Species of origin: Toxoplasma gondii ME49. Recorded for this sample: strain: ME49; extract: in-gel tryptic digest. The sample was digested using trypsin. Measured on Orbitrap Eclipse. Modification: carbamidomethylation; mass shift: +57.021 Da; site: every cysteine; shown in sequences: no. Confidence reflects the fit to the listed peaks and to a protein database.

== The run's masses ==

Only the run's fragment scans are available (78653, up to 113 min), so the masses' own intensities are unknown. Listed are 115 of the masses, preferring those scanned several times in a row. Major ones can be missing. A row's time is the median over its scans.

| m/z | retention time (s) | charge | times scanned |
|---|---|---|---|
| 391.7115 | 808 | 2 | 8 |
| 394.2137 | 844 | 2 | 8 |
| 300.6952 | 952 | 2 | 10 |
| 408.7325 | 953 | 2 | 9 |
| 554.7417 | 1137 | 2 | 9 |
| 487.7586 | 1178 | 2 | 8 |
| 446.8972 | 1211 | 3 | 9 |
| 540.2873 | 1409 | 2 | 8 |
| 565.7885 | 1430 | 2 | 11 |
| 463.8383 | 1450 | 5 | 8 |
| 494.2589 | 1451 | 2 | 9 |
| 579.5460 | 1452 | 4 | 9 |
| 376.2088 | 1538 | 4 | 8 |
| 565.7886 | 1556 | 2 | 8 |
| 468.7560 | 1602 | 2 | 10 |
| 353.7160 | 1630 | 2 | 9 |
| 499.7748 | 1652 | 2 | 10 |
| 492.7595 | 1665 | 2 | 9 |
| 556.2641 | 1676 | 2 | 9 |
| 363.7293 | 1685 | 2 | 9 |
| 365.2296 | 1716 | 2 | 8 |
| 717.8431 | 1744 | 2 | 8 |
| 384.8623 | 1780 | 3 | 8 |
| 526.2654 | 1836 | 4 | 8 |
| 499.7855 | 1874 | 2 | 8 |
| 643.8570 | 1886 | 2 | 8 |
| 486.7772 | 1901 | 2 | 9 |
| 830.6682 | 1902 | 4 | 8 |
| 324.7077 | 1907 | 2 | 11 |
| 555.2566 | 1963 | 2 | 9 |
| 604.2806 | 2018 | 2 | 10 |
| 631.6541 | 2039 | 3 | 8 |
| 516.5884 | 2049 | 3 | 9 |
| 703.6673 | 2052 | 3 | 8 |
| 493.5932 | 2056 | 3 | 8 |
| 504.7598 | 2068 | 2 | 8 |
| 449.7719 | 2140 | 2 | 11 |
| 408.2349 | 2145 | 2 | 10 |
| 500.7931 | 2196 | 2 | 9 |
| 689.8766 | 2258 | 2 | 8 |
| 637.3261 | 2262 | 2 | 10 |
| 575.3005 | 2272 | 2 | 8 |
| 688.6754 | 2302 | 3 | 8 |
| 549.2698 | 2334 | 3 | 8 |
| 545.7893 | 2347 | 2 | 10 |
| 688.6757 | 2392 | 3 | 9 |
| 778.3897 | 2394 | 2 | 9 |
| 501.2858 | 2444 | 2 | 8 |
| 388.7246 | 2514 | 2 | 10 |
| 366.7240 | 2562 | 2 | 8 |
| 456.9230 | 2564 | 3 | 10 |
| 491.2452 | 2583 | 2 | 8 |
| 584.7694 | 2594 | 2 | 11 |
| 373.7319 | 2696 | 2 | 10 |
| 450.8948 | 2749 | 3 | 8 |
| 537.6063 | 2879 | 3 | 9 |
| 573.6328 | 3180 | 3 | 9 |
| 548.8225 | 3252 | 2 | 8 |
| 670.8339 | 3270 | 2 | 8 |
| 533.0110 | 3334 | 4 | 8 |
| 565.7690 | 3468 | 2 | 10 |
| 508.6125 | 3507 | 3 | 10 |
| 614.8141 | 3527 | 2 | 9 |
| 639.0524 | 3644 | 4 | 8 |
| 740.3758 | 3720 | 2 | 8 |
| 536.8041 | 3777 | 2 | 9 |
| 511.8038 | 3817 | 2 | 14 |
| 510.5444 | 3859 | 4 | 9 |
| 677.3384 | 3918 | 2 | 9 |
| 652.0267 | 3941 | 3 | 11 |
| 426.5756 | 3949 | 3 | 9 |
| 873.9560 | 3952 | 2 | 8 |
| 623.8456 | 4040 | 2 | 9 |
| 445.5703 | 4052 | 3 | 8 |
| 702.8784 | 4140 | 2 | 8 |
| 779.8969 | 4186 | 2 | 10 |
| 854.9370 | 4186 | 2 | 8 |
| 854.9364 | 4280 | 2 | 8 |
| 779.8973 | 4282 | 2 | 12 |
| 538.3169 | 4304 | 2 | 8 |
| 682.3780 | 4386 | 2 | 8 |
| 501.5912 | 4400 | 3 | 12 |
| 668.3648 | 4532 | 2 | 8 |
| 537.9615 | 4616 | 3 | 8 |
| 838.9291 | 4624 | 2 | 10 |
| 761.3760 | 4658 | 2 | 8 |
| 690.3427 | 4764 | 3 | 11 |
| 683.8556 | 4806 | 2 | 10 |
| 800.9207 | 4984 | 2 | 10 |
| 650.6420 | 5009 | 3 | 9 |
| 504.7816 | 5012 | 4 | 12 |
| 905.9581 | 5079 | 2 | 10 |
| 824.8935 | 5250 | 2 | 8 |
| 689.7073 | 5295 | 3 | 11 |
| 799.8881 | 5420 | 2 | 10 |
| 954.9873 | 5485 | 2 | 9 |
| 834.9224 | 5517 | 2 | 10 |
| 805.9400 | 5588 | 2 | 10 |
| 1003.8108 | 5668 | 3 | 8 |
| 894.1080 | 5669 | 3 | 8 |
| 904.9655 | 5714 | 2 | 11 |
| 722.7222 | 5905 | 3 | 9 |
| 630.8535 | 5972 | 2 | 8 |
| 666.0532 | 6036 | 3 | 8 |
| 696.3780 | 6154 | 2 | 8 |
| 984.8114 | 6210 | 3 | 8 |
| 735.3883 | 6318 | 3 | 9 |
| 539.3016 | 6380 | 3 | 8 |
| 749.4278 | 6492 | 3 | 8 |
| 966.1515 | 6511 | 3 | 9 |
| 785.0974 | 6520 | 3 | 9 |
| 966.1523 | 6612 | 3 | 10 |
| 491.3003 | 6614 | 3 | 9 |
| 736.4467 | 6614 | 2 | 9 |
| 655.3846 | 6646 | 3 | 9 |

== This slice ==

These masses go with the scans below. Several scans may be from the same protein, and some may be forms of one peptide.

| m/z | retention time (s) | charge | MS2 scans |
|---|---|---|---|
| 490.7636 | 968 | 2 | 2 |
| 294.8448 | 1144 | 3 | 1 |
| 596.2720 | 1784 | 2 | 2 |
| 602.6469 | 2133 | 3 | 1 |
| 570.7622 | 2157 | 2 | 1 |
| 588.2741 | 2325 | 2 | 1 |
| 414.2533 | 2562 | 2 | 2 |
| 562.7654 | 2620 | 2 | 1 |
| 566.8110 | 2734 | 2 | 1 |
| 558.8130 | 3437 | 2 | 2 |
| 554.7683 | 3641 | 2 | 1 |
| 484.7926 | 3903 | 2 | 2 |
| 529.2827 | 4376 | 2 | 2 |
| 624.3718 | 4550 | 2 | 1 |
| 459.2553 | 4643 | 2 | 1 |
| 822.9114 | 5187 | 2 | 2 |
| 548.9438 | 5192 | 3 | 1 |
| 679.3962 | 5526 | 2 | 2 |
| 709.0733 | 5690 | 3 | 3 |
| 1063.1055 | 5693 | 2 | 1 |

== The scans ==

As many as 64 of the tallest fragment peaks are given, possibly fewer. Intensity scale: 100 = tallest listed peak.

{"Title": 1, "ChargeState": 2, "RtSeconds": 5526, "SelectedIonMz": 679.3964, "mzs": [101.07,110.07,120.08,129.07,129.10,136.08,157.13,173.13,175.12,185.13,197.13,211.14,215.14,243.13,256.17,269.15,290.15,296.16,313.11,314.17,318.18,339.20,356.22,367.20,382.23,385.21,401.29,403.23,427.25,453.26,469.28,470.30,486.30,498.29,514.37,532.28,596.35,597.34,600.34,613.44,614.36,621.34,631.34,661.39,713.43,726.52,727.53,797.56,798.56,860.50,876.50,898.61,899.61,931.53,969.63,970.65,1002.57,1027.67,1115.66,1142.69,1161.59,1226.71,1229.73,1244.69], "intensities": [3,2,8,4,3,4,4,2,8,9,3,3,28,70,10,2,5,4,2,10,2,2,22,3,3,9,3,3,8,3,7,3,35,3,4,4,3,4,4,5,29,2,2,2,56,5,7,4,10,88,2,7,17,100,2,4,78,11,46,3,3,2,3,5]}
Call: LELAAFVQPLTR
P(correct): 0.99
Labelled peaks: imm Q 101.07, imm F 120.08, internal LA-CO 157.13, y1 175.12, internal LA 185.13, internal PL 211.14, a2 215.14, b2 243.13, internal LAA 256.17, internal AAF 290.15, internal ELA-H2O 296.16, internal ELA 314.17, internal AFV 318.18, internal QPL 339.20, b3 356.22, internal ELAA 385.21, internal LAAF 403.23, b4 427.25, y4-NH3 469.28, a5 470.30, y4 486.30, b5 498.29, y5-H2O 596.35, y5-NH3 597.34, y5 614.36, y6 713.43, y7 860.50, y8 931.53, y9 1002.57, y10 1115.66, y11 1244.69
Apparently also in the isolation window: GASDGATALVLLIR (2+, m/z 678.90): b2 129.07, y4 514.37, y5 613.44, y6 726.52, y7 797.56, y8 898.61

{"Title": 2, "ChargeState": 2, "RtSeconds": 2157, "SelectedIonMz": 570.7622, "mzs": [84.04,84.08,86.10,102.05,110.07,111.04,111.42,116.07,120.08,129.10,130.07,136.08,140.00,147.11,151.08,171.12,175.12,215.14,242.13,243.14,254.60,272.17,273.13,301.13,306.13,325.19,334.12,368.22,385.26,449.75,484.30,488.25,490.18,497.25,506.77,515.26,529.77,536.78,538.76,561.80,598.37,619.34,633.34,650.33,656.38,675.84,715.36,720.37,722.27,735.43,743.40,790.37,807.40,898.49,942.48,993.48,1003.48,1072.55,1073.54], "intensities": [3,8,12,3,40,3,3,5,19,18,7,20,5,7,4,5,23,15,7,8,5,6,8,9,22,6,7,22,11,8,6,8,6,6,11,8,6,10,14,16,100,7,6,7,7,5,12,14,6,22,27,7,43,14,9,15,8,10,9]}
Call: M(ox)WSSM(ox)TPLR
P(correct): 0.99
Labelled peaks: imm L/I 86.10, y1 175.12, a2 306.13, b2 334.12, y3 385.26, y8-H2O++ 488.25, b4-H2O 490.18, prec-CH4SO++ 538.76, y5 633.34, y6-CH4SO 656.38, y6 720.37, y7-CH4SO 743.40, y7-NH3 790.37, y7 807.40, y8 993.48

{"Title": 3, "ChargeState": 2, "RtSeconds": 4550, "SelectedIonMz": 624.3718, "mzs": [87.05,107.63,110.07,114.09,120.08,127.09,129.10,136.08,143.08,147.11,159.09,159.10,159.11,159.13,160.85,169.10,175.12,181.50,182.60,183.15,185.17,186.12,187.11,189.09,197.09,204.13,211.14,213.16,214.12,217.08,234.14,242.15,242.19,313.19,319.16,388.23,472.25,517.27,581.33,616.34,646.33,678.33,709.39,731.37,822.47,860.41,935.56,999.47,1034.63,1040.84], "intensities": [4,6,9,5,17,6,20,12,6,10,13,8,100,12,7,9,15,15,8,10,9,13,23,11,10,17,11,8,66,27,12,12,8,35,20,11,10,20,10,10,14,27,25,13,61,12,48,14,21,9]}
Call: VNVLLQAYISK
P(correct): 0.99
Labelled peaks: imm N 87.05, y1-H2O 129.10, imm Y 136.08, y1 147.11, a2 186.12, b2-NH3 197.09, b2 214.12, y2 234.14, b3 313.19, y5 581.33, y6 709.39, y7 822.47, y8 935.56, y9 1034.63

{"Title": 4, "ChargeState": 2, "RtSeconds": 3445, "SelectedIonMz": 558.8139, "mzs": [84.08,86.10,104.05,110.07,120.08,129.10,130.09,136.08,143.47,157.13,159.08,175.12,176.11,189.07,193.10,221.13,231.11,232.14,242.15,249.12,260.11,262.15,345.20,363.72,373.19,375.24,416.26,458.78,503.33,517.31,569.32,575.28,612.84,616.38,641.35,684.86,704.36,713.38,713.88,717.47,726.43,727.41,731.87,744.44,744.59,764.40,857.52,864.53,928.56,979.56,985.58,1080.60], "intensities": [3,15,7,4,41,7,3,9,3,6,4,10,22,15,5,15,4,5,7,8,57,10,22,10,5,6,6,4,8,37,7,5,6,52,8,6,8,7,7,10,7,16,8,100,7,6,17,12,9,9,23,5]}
Call: MGAIQVTALGR
P(correct): 0.99
Labelled peaks: imm L/I 86.10, imm M 104.05, y1 175.12, b2 189.07, y2 232.14, internal IQ 242.15, b3 260.11, a4 345.20, y7-H2O++ 363.72, b4 373.19, y4 416.26, y5 517.31, y6 616.38, y7-H2O 726.43, y7-NH3 727.41, y7 744.44, y8 857.52, y9 928.56, y10 985.58

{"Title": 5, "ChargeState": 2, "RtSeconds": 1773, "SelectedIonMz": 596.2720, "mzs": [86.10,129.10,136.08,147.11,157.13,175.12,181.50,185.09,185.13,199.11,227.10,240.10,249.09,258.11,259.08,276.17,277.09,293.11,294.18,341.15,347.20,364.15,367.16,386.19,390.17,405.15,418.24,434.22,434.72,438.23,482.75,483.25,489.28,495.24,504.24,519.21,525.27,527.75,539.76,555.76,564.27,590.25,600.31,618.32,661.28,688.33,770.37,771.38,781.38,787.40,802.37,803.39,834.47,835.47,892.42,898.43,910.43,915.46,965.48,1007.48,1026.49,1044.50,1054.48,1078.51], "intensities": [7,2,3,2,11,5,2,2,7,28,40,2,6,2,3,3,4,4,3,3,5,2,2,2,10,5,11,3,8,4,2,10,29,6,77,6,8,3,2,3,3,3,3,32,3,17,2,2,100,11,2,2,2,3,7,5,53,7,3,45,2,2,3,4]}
Call: M(ox)EQVYSGSFK
P(correct): 0.90
Labelled peaks: y1-H2O 129.10, imm Y 136.08, y1 147.11, a2 249.09, b2-H2O 259.08, b2 277.09, y2 294.18, b3-CH4SO 341.15, b3 405.15, y4 438.23, y5 525.27, prec-CH4SO++ 564.27, y6 688.33, y7-NH3 770.37, y7 787.40, y8-NH3 898.43, y8 915.46, y9-H2O 1026.49, y9 1044.50

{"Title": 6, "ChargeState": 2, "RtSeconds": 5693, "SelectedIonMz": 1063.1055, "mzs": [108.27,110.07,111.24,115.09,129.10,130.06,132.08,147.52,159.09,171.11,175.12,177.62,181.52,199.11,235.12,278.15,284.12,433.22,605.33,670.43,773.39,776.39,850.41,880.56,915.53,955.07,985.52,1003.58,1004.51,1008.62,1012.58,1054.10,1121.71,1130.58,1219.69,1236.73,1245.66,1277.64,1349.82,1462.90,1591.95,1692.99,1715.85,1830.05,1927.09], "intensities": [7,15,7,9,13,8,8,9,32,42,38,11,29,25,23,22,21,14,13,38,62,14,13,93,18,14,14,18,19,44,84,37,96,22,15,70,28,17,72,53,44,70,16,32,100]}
Call: TPPHTELLDLQPLPITALR
P(correct): 0.99
Labelled peaks: imm H 110.07, a2 171.11, y1 175.12, b2 199.11, internal PH 235.12, b3-H2O 278.15, b4 433.22, y6 670.43, b7 776.39, y8 880.56, y16++ 915.53, y18-H2O++ 1003.58, b9 1004.51, y9 1008.62, y18++ 1012.58, prec-H2O++ 1054.10, y10 1121.71, y11 1236.73, b11 1245.66, y12 1349.82, y13 1462.90, y14 1591.95, y15 1692.99, y16 1830.05, y17 1927.09

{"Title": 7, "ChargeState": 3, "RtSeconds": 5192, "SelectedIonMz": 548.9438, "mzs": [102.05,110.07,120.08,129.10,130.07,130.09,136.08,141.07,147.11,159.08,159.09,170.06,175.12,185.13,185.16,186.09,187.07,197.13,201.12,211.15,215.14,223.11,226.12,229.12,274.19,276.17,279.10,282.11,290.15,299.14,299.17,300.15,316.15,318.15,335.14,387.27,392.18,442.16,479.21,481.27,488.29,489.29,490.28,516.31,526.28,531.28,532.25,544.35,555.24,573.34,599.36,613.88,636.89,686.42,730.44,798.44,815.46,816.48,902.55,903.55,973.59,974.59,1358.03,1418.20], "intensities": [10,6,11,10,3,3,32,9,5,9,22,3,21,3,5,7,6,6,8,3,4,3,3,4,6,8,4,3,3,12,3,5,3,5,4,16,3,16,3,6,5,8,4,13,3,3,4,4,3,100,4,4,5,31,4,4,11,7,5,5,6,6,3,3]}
Call: YYDLSSTEIGELVR
P(correct): 0.99
Labelled peaks: imm E 102.05, imm Y 136.08, internal GE-CO 159.08, y1 175.12, internal GE 187.07, internal LS 201.12, internal DL 229.12, y2 274.19, internal YD 279.10, a2 299.14, internal EIG 300.15, internal DLS 316.15, y3 387.27, internal YDL 392.18, b3 442.16, internal YDLS 479.21, y4 516.31, b4 555.24, y5 573.34, y6 686.42, y7-NH3 798.44, y7 815.46

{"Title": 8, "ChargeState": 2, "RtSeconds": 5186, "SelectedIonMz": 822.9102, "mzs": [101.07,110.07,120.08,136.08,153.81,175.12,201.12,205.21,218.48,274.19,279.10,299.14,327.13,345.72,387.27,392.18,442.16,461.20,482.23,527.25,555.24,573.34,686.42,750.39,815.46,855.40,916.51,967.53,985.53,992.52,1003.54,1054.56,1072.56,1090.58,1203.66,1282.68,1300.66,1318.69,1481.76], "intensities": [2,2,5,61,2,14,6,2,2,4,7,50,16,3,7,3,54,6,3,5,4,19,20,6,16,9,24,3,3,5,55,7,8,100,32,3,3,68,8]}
The same neutral mass as scan 7, at another charge and at about the same time. Recurring here: that scan's b3, b4, y1, y2, y3, y5, y6 and y7.
Call: YYDLSSTEIGELVR
P(correct): 0.99
Labelled peaks: imm Y 136.08, y1 175.12, internal LS 201.12, y2 274.19, internal YD 279.10, a2 299.14, b2 327.13, y3 387.27, internal YDL 392.18, b3 442.16, a4 527.25, b4 555.24, y5 573.34, y6 686.42, y7 815.46, y8 916.51, y9-H2O 985.53, y9 1003.54, y10-H2O 1072.56, y10 1090.58, y11 1203.66, y12 1318.69, y13 1481.76

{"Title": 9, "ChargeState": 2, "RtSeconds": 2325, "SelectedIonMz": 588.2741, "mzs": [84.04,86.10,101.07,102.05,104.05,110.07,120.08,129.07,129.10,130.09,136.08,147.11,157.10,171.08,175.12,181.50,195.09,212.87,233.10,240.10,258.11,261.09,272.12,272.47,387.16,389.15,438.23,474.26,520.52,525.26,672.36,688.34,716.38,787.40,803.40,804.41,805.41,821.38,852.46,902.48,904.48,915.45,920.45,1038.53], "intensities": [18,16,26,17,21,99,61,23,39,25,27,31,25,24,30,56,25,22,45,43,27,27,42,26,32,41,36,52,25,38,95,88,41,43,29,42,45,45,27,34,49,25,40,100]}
Relative to scan 5, this peptide measures about 16.00 Da lighter. Recurring here: that scan's y1, y4, y5, y6, y7 and y8. Moved by the same mass: scan 5's b2 to 261.09, b3 to 389.15.
Call: MEQVYSGSFK
P(correct): 0.99
Labelled peaks: imm E-H2O 84.04, imm Q 101.07, imm E 102.05, imm M 104.05, imm F 120.08, y1-H2O 129.10, y1-NH3 130.09, imm Y 136.08, y1 147.11, a2 233.10, b2 261.09, b3 389.15, y4 438.23, y5 525.26, y6 688.34, y7 787.40, y8 915.45

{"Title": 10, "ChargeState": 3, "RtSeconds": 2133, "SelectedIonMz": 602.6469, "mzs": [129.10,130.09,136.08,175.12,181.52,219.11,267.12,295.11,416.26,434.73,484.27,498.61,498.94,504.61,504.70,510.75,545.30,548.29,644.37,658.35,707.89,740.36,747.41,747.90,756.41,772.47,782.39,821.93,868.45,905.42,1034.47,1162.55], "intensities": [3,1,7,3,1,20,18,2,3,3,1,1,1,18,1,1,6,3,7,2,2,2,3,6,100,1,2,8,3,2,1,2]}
Call: YMPVREEEKVELQR
P(correct): 0.99
Labelled peaks: imm Y 136.08, y1 175.12, a2 267.12, b2 295.11, y3 416.26, internal MPVR 484.27, y12+++ 504.61, y4 545.30, y13+++ 548.29, y5 644.37, y10++ 658.35, y11++ 707.89, internal PVREEE 740.36, y12-H2O++ 747.41, y12-NH3++ 747.90, y12++ 756.41, y6 772.47, y13++ 821.93, b7 905.42, b8 1034.47, b9 1162.55

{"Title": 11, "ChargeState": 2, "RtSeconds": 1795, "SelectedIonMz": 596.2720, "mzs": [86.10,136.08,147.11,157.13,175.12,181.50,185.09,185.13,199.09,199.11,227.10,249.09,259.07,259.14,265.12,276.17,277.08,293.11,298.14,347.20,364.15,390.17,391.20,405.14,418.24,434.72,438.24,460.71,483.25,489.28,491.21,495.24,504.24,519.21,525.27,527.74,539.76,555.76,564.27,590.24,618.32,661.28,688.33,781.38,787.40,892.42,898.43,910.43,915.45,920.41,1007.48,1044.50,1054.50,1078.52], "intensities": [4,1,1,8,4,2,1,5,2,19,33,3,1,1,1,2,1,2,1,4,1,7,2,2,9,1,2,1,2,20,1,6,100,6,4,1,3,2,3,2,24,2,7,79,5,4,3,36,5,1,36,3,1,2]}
The same precursor as scan 5 and at about the same time. Shared peaks include that scan's b3, y1, y4, y5, y6, y7, y8 and y9.
Call: M(ox)EQVYSGSFK
P(correct): 0.90
Labelled peaks: imm Y 136.08, y1 147.11, a2 249.09, b2-H2O 259.07, b2 277.08, b3 405.14, y4 438.24, y5 525.27, prec-CH4SO++ 564.27, y6 688.33, y7 787.40, y8-NH3 898.43, y8 915.45, y9 1044.50

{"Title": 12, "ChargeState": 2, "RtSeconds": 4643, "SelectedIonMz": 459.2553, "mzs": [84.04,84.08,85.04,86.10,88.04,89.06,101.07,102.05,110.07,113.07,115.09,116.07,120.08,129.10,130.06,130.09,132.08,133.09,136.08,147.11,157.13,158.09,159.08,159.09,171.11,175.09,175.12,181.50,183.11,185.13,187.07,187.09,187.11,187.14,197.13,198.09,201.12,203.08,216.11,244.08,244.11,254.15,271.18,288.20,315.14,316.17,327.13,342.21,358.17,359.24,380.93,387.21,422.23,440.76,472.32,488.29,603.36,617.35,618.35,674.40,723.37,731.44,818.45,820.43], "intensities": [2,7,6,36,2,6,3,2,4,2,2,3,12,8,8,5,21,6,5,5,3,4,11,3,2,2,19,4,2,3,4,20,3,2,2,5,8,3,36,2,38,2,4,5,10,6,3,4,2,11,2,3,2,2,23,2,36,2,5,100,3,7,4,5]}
Call: GWAMLALR
P(correct): 0.99
Labelled peaks: imm L/I 86.10, internal LA-CO 157.13, y1-NH3 158.09, imm W 159.09, internal AM-CO 175.09, y1 175.12, internal LA 185.13, internal AM 203.08, a2 216.11, b2 244.11, y2-NH3 271.18, y2 288.20, b3 315.14, internal AML 316.17, y3-NH3 342.21, y3 359.24, internal AMLA 387.21, y7-NH3++ 422.23, y4 472.32, y5 603.36, y6 674.40

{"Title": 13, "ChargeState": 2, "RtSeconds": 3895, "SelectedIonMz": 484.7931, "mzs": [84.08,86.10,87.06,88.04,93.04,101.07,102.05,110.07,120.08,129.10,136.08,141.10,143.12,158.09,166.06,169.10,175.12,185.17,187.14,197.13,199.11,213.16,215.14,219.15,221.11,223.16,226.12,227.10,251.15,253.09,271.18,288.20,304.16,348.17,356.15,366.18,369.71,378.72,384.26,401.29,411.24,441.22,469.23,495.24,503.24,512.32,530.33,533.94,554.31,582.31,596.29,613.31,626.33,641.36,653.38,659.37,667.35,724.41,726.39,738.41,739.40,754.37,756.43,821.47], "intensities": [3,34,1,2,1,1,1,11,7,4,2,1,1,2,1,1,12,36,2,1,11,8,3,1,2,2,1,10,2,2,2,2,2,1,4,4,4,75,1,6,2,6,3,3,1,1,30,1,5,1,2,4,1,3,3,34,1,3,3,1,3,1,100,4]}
Call: VLPEELLR
P(correct): 0.99
Labelled peaks: imm L/I 86.10, imm E 102.05, y1-NH3 158.09, y1 175.12, a2 185.17, internal PE-CO 199.11, b2 213.16, internal PE 227.10, y2-NH3 271.18, y2 288.20, internal PEE 356.15, y6-H2O++ 369.71, y6++ 378.72, y3-NH3 384.26, y3 401.29, internal LPEE 469.23, y4-H2O 512.32, y4 530.33, internal PEELL 582.31, y5-H2O 641.36, y5 659.37, y6-H2O 738.41, y6-NH3 739.40, y6 756.43

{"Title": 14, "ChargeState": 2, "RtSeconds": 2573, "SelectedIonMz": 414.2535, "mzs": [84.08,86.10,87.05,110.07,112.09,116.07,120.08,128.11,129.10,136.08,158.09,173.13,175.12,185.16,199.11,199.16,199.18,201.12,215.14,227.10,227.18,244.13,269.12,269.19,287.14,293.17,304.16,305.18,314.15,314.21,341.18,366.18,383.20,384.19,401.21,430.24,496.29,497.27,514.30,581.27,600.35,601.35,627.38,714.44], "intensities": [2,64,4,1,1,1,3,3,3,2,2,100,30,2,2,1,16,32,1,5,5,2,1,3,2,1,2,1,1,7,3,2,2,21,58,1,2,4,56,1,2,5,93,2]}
Call: SLILPER
P(correct): 0.99
Labelled peaks: imm L/I 86.10, imm R-NH3 112.09, y1-NH3 158.09, a2 173.13, y1 175.12, internal PE-CO 199.11, internal LI-CO 199.18, b2 201.12, internal PE 227.10, internal LI 227.18, y2-NH3 287.14, y2 304.16, b3 314.21, y3-H2O 383.20, y3-NH3 384.19, y3 401.21, y4-H2O 496.29, y4-NH3 497.27, y4 514.30, y5 627.38

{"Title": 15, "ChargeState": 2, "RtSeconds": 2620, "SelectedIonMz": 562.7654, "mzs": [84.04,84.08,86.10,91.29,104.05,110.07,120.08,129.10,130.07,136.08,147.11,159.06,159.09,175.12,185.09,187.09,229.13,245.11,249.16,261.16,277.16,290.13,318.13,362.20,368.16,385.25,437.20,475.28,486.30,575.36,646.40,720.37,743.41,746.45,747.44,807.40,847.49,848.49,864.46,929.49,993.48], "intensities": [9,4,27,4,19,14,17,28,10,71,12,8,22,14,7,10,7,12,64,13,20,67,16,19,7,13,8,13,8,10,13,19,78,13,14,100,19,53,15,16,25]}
Compared with scan 2, this peptide measures about 15.99 Da lighter. Shared peaks include that scan's y1, y3, y6, y7 and y8. Shifted by that mass: scan 2's b2 to 318.13.
Call: MWSSM(ox)TPLR
P(correct): 0.99
Labelled peaks: imm L/I 86.10, imm M 104.05, imm W 159.09, y1 175.12, a2 290.13, b2 318.13, y3 385.25, y6 720.37, y7-CH4SO 743.41, y7 807.40, y8-CH4SO 929.49, y8 993.48

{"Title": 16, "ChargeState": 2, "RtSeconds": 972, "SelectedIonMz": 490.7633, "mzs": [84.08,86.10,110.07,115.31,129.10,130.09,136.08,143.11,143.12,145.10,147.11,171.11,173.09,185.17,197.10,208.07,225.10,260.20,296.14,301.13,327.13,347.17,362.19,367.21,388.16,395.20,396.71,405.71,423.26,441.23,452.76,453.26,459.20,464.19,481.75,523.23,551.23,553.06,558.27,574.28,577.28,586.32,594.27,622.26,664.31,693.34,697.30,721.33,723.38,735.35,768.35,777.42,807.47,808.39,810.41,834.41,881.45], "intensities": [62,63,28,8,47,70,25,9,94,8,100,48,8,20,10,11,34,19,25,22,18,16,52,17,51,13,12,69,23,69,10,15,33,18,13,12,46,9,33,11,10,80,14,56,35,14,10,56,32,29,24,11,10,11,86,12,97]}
Call: VASHYYIK
P(correct): 0.99
Labelled peaks: imm K-NH3 84.08, imm L/I 86.10, imm H 110.07, y1-H2O 129.10, y1-NH3 130.09, imm Y 136.08, a2 143.12, y1 147.11, b2 171.11, internal SH-CO 197.10, internal SH 225.10, y2 260.20, internal ASH 296.14, internal HY 301.13, internal YY 327.13, y5++ 362.19, a4 367.21, internal SHY 388.16, b4 395.20, y6-H2O++ 396.71, y6++ 405.71, y3 423.26, y7++ 441.23, internal ASHY 459.20, internal HYY 464.19, prec-H2O++ 481.75, internal SHYY 551.23, b5 558.27, y4 586.32, b6 721.33, y5 723.38, y6 810.41, b7 834.41, y7 881.45

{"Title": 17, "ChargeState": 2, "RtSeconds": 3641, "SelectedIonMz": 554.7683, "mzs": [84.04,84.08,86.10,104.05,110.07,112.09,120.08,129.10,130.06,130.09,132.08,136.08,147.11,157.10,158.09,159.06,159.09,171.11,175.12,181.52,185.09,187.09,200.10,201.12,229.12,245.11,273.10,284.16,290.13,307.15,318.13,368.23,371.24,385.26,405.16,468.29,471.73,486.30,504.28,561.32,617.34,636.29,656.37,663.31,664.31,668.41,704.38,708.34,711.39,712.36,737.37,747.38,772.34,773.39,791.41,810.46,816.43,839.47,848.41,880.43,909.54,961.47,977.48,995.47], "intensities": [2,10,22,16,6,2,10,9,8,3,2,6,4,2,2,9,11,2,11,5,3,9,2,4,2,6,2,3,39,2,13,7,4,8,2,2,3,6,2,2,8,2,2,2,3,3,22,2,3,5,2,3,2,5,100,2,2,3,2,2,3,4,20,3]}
Against scan 15, this peptide measures about 15.99 Da lighter. Recurring here: that scan's b2, y1 and y3. Shifted by that mass: scan 15's y6 to 704.38, y7 to 791.41, y8 to 977.48.
Call: MWSSMTPLR
P(correct): 0.99
Labelled peaks: imm L/I 86.10, imm M 104.05, imm R-NH3 112.09, y1-NH3 158.09, imm W 159.09, y1 175.12, a2 290.13, b2 318.13, y3-NH3 368.23, y3 385.26, b3 405.16, y4-H2O 468.29, y4 486.30, y5 617.34, y6 704.38, y7-H2O 773.39, y7 791.41, y8 977.48

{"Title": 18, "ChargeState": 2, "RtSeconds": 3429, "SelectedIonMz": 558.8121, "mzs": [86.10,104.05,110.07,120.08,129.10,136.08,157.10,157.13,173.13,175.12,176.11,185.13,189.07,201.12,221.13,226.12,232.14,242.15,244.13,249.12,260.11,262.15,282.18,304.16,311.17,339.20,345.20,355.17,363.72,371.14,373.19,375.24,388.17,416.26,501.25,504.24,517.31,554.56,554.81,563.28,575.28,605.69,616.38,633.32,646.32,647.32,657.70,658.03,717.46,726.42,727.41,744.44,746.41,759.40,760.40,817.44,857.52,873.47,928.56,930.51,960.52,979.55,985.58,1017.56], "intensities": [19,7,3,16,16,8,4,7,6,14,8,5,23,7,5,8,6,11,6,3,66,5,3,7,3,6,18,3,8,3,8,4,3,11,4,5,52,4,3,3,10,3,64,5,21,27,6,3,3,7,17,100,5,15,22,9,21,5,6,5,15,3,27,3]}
Same precursor as scan 4 and at about the same time. The peaks in common include scan 4's y2, y4, y5, y6, y7, y8, y9 and y10.
Call: MGAIQVTALGR
P(correct): 0.99
Labelled peaks: imm L/I 86.10, imm M 104.05, internal AI-CO 157.13, internal VT-CO 173.13, y1 175.12, internal AI 185.13, b2 189.07, internal VT 201.12, y2 232.14, internal IQ 242.15, b3 260.11, a4 345.20, y7-H2O++ 363.72, b4 373.19, y4 416.26, b5 501.25, y5 517.31, y6 616.38, y7-H2O 726.42, y7-NH3 727.41, y7 744.44, y8 857.52, y9 928.56, y10 985.58

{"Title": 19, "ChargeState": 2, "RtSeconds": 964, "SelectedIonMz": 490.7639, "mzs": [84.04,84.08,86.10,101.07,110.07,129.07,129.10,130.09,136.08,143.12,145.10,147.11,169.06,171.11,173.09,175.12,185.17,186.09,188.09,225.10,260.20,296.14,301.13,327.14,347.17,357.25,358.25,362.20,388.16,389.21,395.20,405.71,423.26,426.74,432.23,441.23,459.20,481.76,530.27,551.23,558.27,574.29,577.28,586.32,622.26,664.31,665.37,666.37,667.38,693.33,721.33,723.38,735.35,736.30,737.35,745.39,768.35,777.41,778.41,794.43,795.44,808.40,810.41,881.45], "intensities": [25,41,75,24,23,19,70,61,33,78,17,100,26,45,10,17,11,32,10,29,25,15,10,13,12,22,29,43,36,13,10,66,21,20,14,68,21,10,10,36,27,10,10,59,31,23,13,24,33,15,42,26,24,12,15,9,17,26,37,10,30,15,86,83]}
Same precursor as scan 16 and at about the same time. The peaks in common include that scan's y3, y4, y5, y5++, y6, y6++, y7 and y7++.
Call: VASHYYIK
P(correct): 0.99
Labelled peaks: imm K-NH3 84.08, imm L/I 86.10, imm H 110.07, y1-H2O 129.10, y1-NH3 130.09, imm Y 136.08, a2 143.12, y1 147.11, b2 171.11, internal SH 225.10, y2 260.20, internal ASH 296.14, internal HY 301.13, internal YY 327.14, y5++ 362.20, internal SHY 388.16, b4 395.20, y6++ 405.71, y3 423.26, y7-H2O++ 432.23, y7++ 441.23, internal ASHY 459.20, a5 530.27, internal SHYY 551.23, b5 558.27, internal HYYI 577.28, y4 586.32, a6 693.33, b6 721.33, y5 723.38, y6 810.41, y7 881.45

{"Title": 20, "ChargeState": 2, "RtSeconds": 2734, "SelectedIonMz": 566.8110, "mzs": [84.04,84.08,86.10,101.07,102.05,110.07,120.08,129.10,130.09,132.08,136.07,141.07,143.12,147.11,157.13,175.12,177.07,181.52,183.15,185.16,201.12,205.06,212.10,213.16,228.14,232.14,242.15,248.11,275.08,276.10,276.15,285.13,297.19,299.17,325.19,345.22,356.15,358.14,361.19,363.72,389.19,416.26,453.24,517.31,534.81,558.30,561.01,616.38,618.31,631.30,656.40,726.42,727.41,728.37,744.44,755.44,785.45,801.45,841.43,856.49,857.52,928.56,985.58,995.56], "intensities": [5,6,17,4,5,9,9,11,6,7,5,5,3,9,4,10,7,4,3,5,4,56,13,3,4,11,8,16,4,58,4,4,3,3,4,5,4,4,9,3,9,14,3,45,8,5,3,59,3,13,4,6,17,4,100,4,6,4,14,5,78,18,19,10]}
Against scan 4, this peptide measures about 15.99 Da heavier. Recurring here: scan 4's y2, y4, y5, y6, y7, y8, y9 and y10. Moved by the same mass: that scan's b2 to 205.06, b3 to 276.10, b4 to 389.19.
Call: M(ox)GAIQVTALGR
P(correct): 0.99
Labelled peaks: imm Q-NH3 84.04, imm L/I 86.10, imm Q 101.07, b2-CH4SO 141.07, y1 175.12, a2 177.07, internal VT 201.12, b2 205.06, b3-CH4SO 212.10, internal QV 228.14, y2 232.14, internal IQ 242.15, a3 248.11, b3 276.10, b4-CH4SO 325.19, y3 345.22, a4 361.19, y7-H2O++ 363.72, b4 389.19, y4 416.26, y5 517.31, prec-CH4SO++ 534.81, y6 616.38, y7-H2O 726.42, y7-NH3 727.41, y7 744.44, y8 857.52, y9 928.56, y10 985.58

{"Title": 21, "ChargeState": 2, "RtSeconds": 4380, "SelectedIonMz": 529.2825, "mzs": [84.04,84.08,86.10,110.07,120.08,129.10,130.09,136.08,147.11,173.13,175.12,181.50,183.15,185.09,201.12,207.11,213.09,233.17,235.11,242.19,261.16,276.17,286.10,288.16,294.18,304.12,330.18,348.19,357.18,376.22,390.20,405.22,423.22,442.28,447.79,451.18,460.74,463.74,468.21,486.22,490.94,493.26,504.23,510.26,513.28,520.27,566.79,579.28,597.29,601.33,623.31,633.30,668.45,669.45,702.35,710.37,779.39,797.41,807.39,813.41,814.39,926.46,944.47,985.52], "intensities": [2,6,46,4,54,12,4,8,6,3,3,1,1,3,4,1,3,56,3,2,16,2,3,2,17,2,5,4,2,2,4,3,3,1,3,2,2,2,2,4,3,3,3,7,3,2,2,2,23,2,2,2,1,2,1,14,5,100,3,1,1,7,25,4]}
Call: LFSLSSEFK
P(correct): 0.99
Labelled peaks: imm E-H2O 84.04, imm K-NH3 84.08, imm L/I 86.10, imm F 120.08, y1-H2O 129.10, y1-NH3 130.09, y1 147.11, internal SL-CO 173.13, internal SL 201.12, internal FS-CO 207.11, a2 233.17, internal FS 235.11, b2 261.16, y2-H2O 276.17, internal SSE-H2O 286.10, internal SLS 288.16, y2 294.18, internal SSE 304.12, b3-H2O 330.18, b3 348.19, y7-H2O++ 390.20, y3-H2O 405.22, y3 423.22, internal SSEF 451.18, y8-H2O++ 463.74, y4 510.26, prec-H2O++ 520.27, y5-H2O 579.28, y5 597.29, y6 710.37, y7-H2O 779.39, y7 797.41, y8-H2O 926.46, y8 944.47

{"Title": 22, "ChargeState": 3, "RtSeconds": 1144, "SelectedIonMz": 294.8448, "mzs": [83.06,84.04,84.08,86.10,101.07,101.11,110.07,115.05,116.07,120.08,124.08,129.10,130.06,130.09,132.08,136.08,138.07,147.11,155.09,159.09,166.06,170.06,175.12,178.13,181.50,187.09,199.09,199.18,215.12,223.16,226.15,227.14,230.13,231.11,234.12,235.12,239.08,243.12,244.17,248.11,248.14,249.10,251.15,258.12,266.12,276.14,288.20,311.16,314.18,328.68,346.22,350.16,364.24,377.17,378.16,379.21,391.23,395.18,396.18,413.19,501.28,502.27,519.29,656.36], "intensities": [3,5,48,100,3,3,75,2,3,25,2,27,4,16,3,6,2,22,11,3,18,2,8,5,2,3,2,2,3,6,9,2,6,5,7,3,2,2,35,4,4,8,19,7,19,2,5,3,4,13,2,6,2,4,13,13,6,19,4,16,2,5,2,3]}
Call: LIHQFPK
P(correct): 0.99
Labelled peaks: imm Q-NH3 84.04, imm K-NH3 84.08, imm L/I 86.10, imm Q 101.07, imm K 101.11, imm H 110.07, imm F 120.08, y1-H2O 129.10, y1-NH3 130.09, y1 147.11, a2 199.18, internal IH-CO 223.16, y2-H2O 226.15, y2-NH3 227.14, y2 244.17, internal QF-CO 248.14, internal IH 251.15, internal HQ 266.12, internal QF 276.14, y5++ 328.68, b3-H2O 346.22, b3 364.24, internal IHQ 379.21, y3 391.23, internal HQF 413.19, y4-H2O 501.28, y4-NH3 502.27, y4 519.29, y5 656.36

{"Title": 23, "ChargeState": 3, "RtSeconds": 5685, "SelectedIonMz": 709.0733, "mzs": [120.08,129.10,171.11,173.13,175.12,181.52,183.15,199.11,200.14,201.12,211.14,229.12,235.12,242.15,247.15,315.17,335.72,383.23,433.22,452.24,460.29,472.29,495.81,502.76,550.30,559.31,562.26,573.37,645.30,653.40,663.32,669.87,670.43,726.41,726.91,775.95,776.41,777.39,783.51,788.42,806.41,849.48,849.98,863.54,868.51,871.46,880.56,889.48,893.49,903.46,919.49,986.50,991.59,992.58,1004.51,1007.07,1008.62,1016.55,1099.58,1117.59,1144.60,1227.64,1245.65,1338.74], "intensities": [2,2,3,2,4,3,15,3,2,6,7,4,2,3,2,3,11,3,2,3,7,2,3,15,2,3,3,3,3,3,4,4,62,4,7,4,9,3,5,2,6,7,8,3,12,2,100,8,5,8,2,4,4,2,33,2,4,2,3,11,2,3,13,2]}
Same neutral mass as scan 6, in a different charge state and at about the same time. Shared peaks include that scan's b2, b4, b9, b11, y1, y6, y8 and y9.
Call: TPPHTELLDLQPLPITALR
P(correct): 0.99
Labelled peaks: a2 171.11, y1 175.12, internal PL-CO 183.15, b2 199.11, internal LD-CO 201.12, internal PL 211.14, internal LD 229.12, internal PH 235.12, internal LQ 242.15, y6++ 335.72, internal PITA 383.23, b4 433.22, y4 460.29, y9-H2O++ 495.81, b9++ 502.76, b10-H2O++ 550.30, b10++ 559.31, internal PPHTE 562.26, y5 573.37, b6-H2O 645.30, y6-NH3 653.40, b6 663.32, y6 670.43, y7 783.51, y8-NH3 863.54, b8-H2O 871.46, y8 880.56, b8 889.48, b9-H2O 986.50, y9-NH3 991.59, b9 1004.51, y9 1008.62, b10-H2O 1099.58, b10 1117.59, b11-H2O 1227.64, b11 1245.65

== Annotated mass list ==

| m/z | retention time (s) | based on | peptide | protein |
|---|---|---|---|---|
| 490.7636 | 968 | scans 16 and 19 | VASHYYIK | Activating signal cointegrator 1 complex subunit 3 family 1 ASCC3L1, putative (S8G5E6) |
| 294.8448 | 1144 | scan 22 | LIHQFPK | Activating signal cointegrator 1 complex subunit 3 family 1 ASCC3L1, putative (S8G5E6) |
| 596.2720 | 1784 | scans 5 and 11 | M(ox)EQVYSGSFK | Activating signal cointegrator 1 complex subunit 3 family 1 ASCC3L1, putative (S8G5E6) |
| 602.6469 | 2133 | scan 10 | YMPVREEEKVELQR | Activating signal cointegrator 1 complex subunit 3 family 1 ASCC3L1, putative (S8G5E6) |
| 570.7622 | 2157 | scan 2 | M(ox)WSSM(ox)TPLR | Activating signal cointegrator 1 complex subunit 3 family 1 ASCC3L1, putative (S8G5E6) |
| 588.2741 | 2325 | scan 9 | MEQVYSGSFK | Activating signal cointegrator 1 complex subunit 3 family 1 ASCC3L1, putative (S8G5E6) |
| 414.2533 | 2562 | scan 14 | SLILPER | Activating signal cointegrator 1 complex subunit 3 family 1 ASCC3L1, putative (S8G5E6) |
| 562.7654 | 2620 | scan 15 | MWSSM(ox)TPLR | Activating signal cointegrator 1 complex subunit 3 family 1 ASCC3L1, putative (S8G5E6) |
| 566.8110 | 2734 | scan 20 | M(ox)GAIQVTALGR | Activating signal cointegrator 1 complex subunit 3 family 1 ASCC3L1, putative (S8G5E6) |
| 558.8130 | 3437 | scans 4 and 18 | MGAIQVTALGR | Activating signal cointegrator 1 complex subunit 3 family 1 ASCC3L1, putative (S8G5E6) |
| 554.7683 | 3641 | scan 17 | MWSSMTPLR | Activating signal cointegrator 1 complex subunit 3 family 1 ASCC3L1, putative (S8G5E6) |
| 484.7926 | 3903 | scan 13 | VLPEELLR | Activating signal cointegrator 1 complex subunit 3 family 1 ASCC3L1, putative (S8G5E6) |
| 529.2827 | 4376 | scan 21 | LFSLSSEFK | Activating signal cointegrator 1 complex subunit 3 family 1 ASCC3L1, putative (S8G5E6) |
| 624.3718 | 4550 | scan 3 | VNVLLQAYISK | Activating signal cointegrator 1 complex subunit 3 family 1 ASCC3L1, putative (S8G5E6) |
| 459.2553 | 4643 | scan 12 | GWAMLALR | Activating signal cointegrator 1 complex subunit 3 family 1 ASCC3L1, putative (S8G5E6) |
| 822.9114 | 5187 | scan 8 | YYDLSSTEIGELVR | Activating signal cointegrator 1 complex subunit 3 family 1 ASCC3L1, putative (S8G5E6) |
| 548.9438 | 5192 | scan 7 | YYDLSSTEIGELVR | Activating signal cointegrator 1 complex subunit 3 family 1 ASCC3L1, putative (S8G5E6) |
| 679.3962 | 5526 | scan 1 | LELAAFVQPLTR | Activating signal cointegrator 1 complex subunit 3 family 1 ASCC3L1, putative (S8G5E6) |
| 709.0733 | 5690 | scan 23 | TPPHTELLDLQPLPITALR | Activating signal cointegrator 1 complex subunit 3 family 1 ASCC3L1, putative (S8G5E6) |
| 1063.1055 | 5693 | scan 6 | TPPHTELLDLQPLPITALR | Activating signal cointegrator 1 complex subunit 3 family 1 ASCC3L1, putative (S8G5E6) |

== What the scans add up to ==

- Scans 1, 2, 3, 4, 5, 6, 7, 8, 9, 10, 11, 12, 13, 14, 15, 16, 17, 18, 19, 20, 21, 22 and 23: 14 peptides of Activating signal cointegrator 1 complex subunit 3 family 1 ASCC3L1, putative (TGME49_223390, S8G5E6). These scans cover residues 1030-1048, 1071-1093, 1113-1123, 1157-1164, 1176-1184, 1188-1195, 1207-1220, 1231-1249, 1342-1367 and 1371-1380 of its 2207 residues.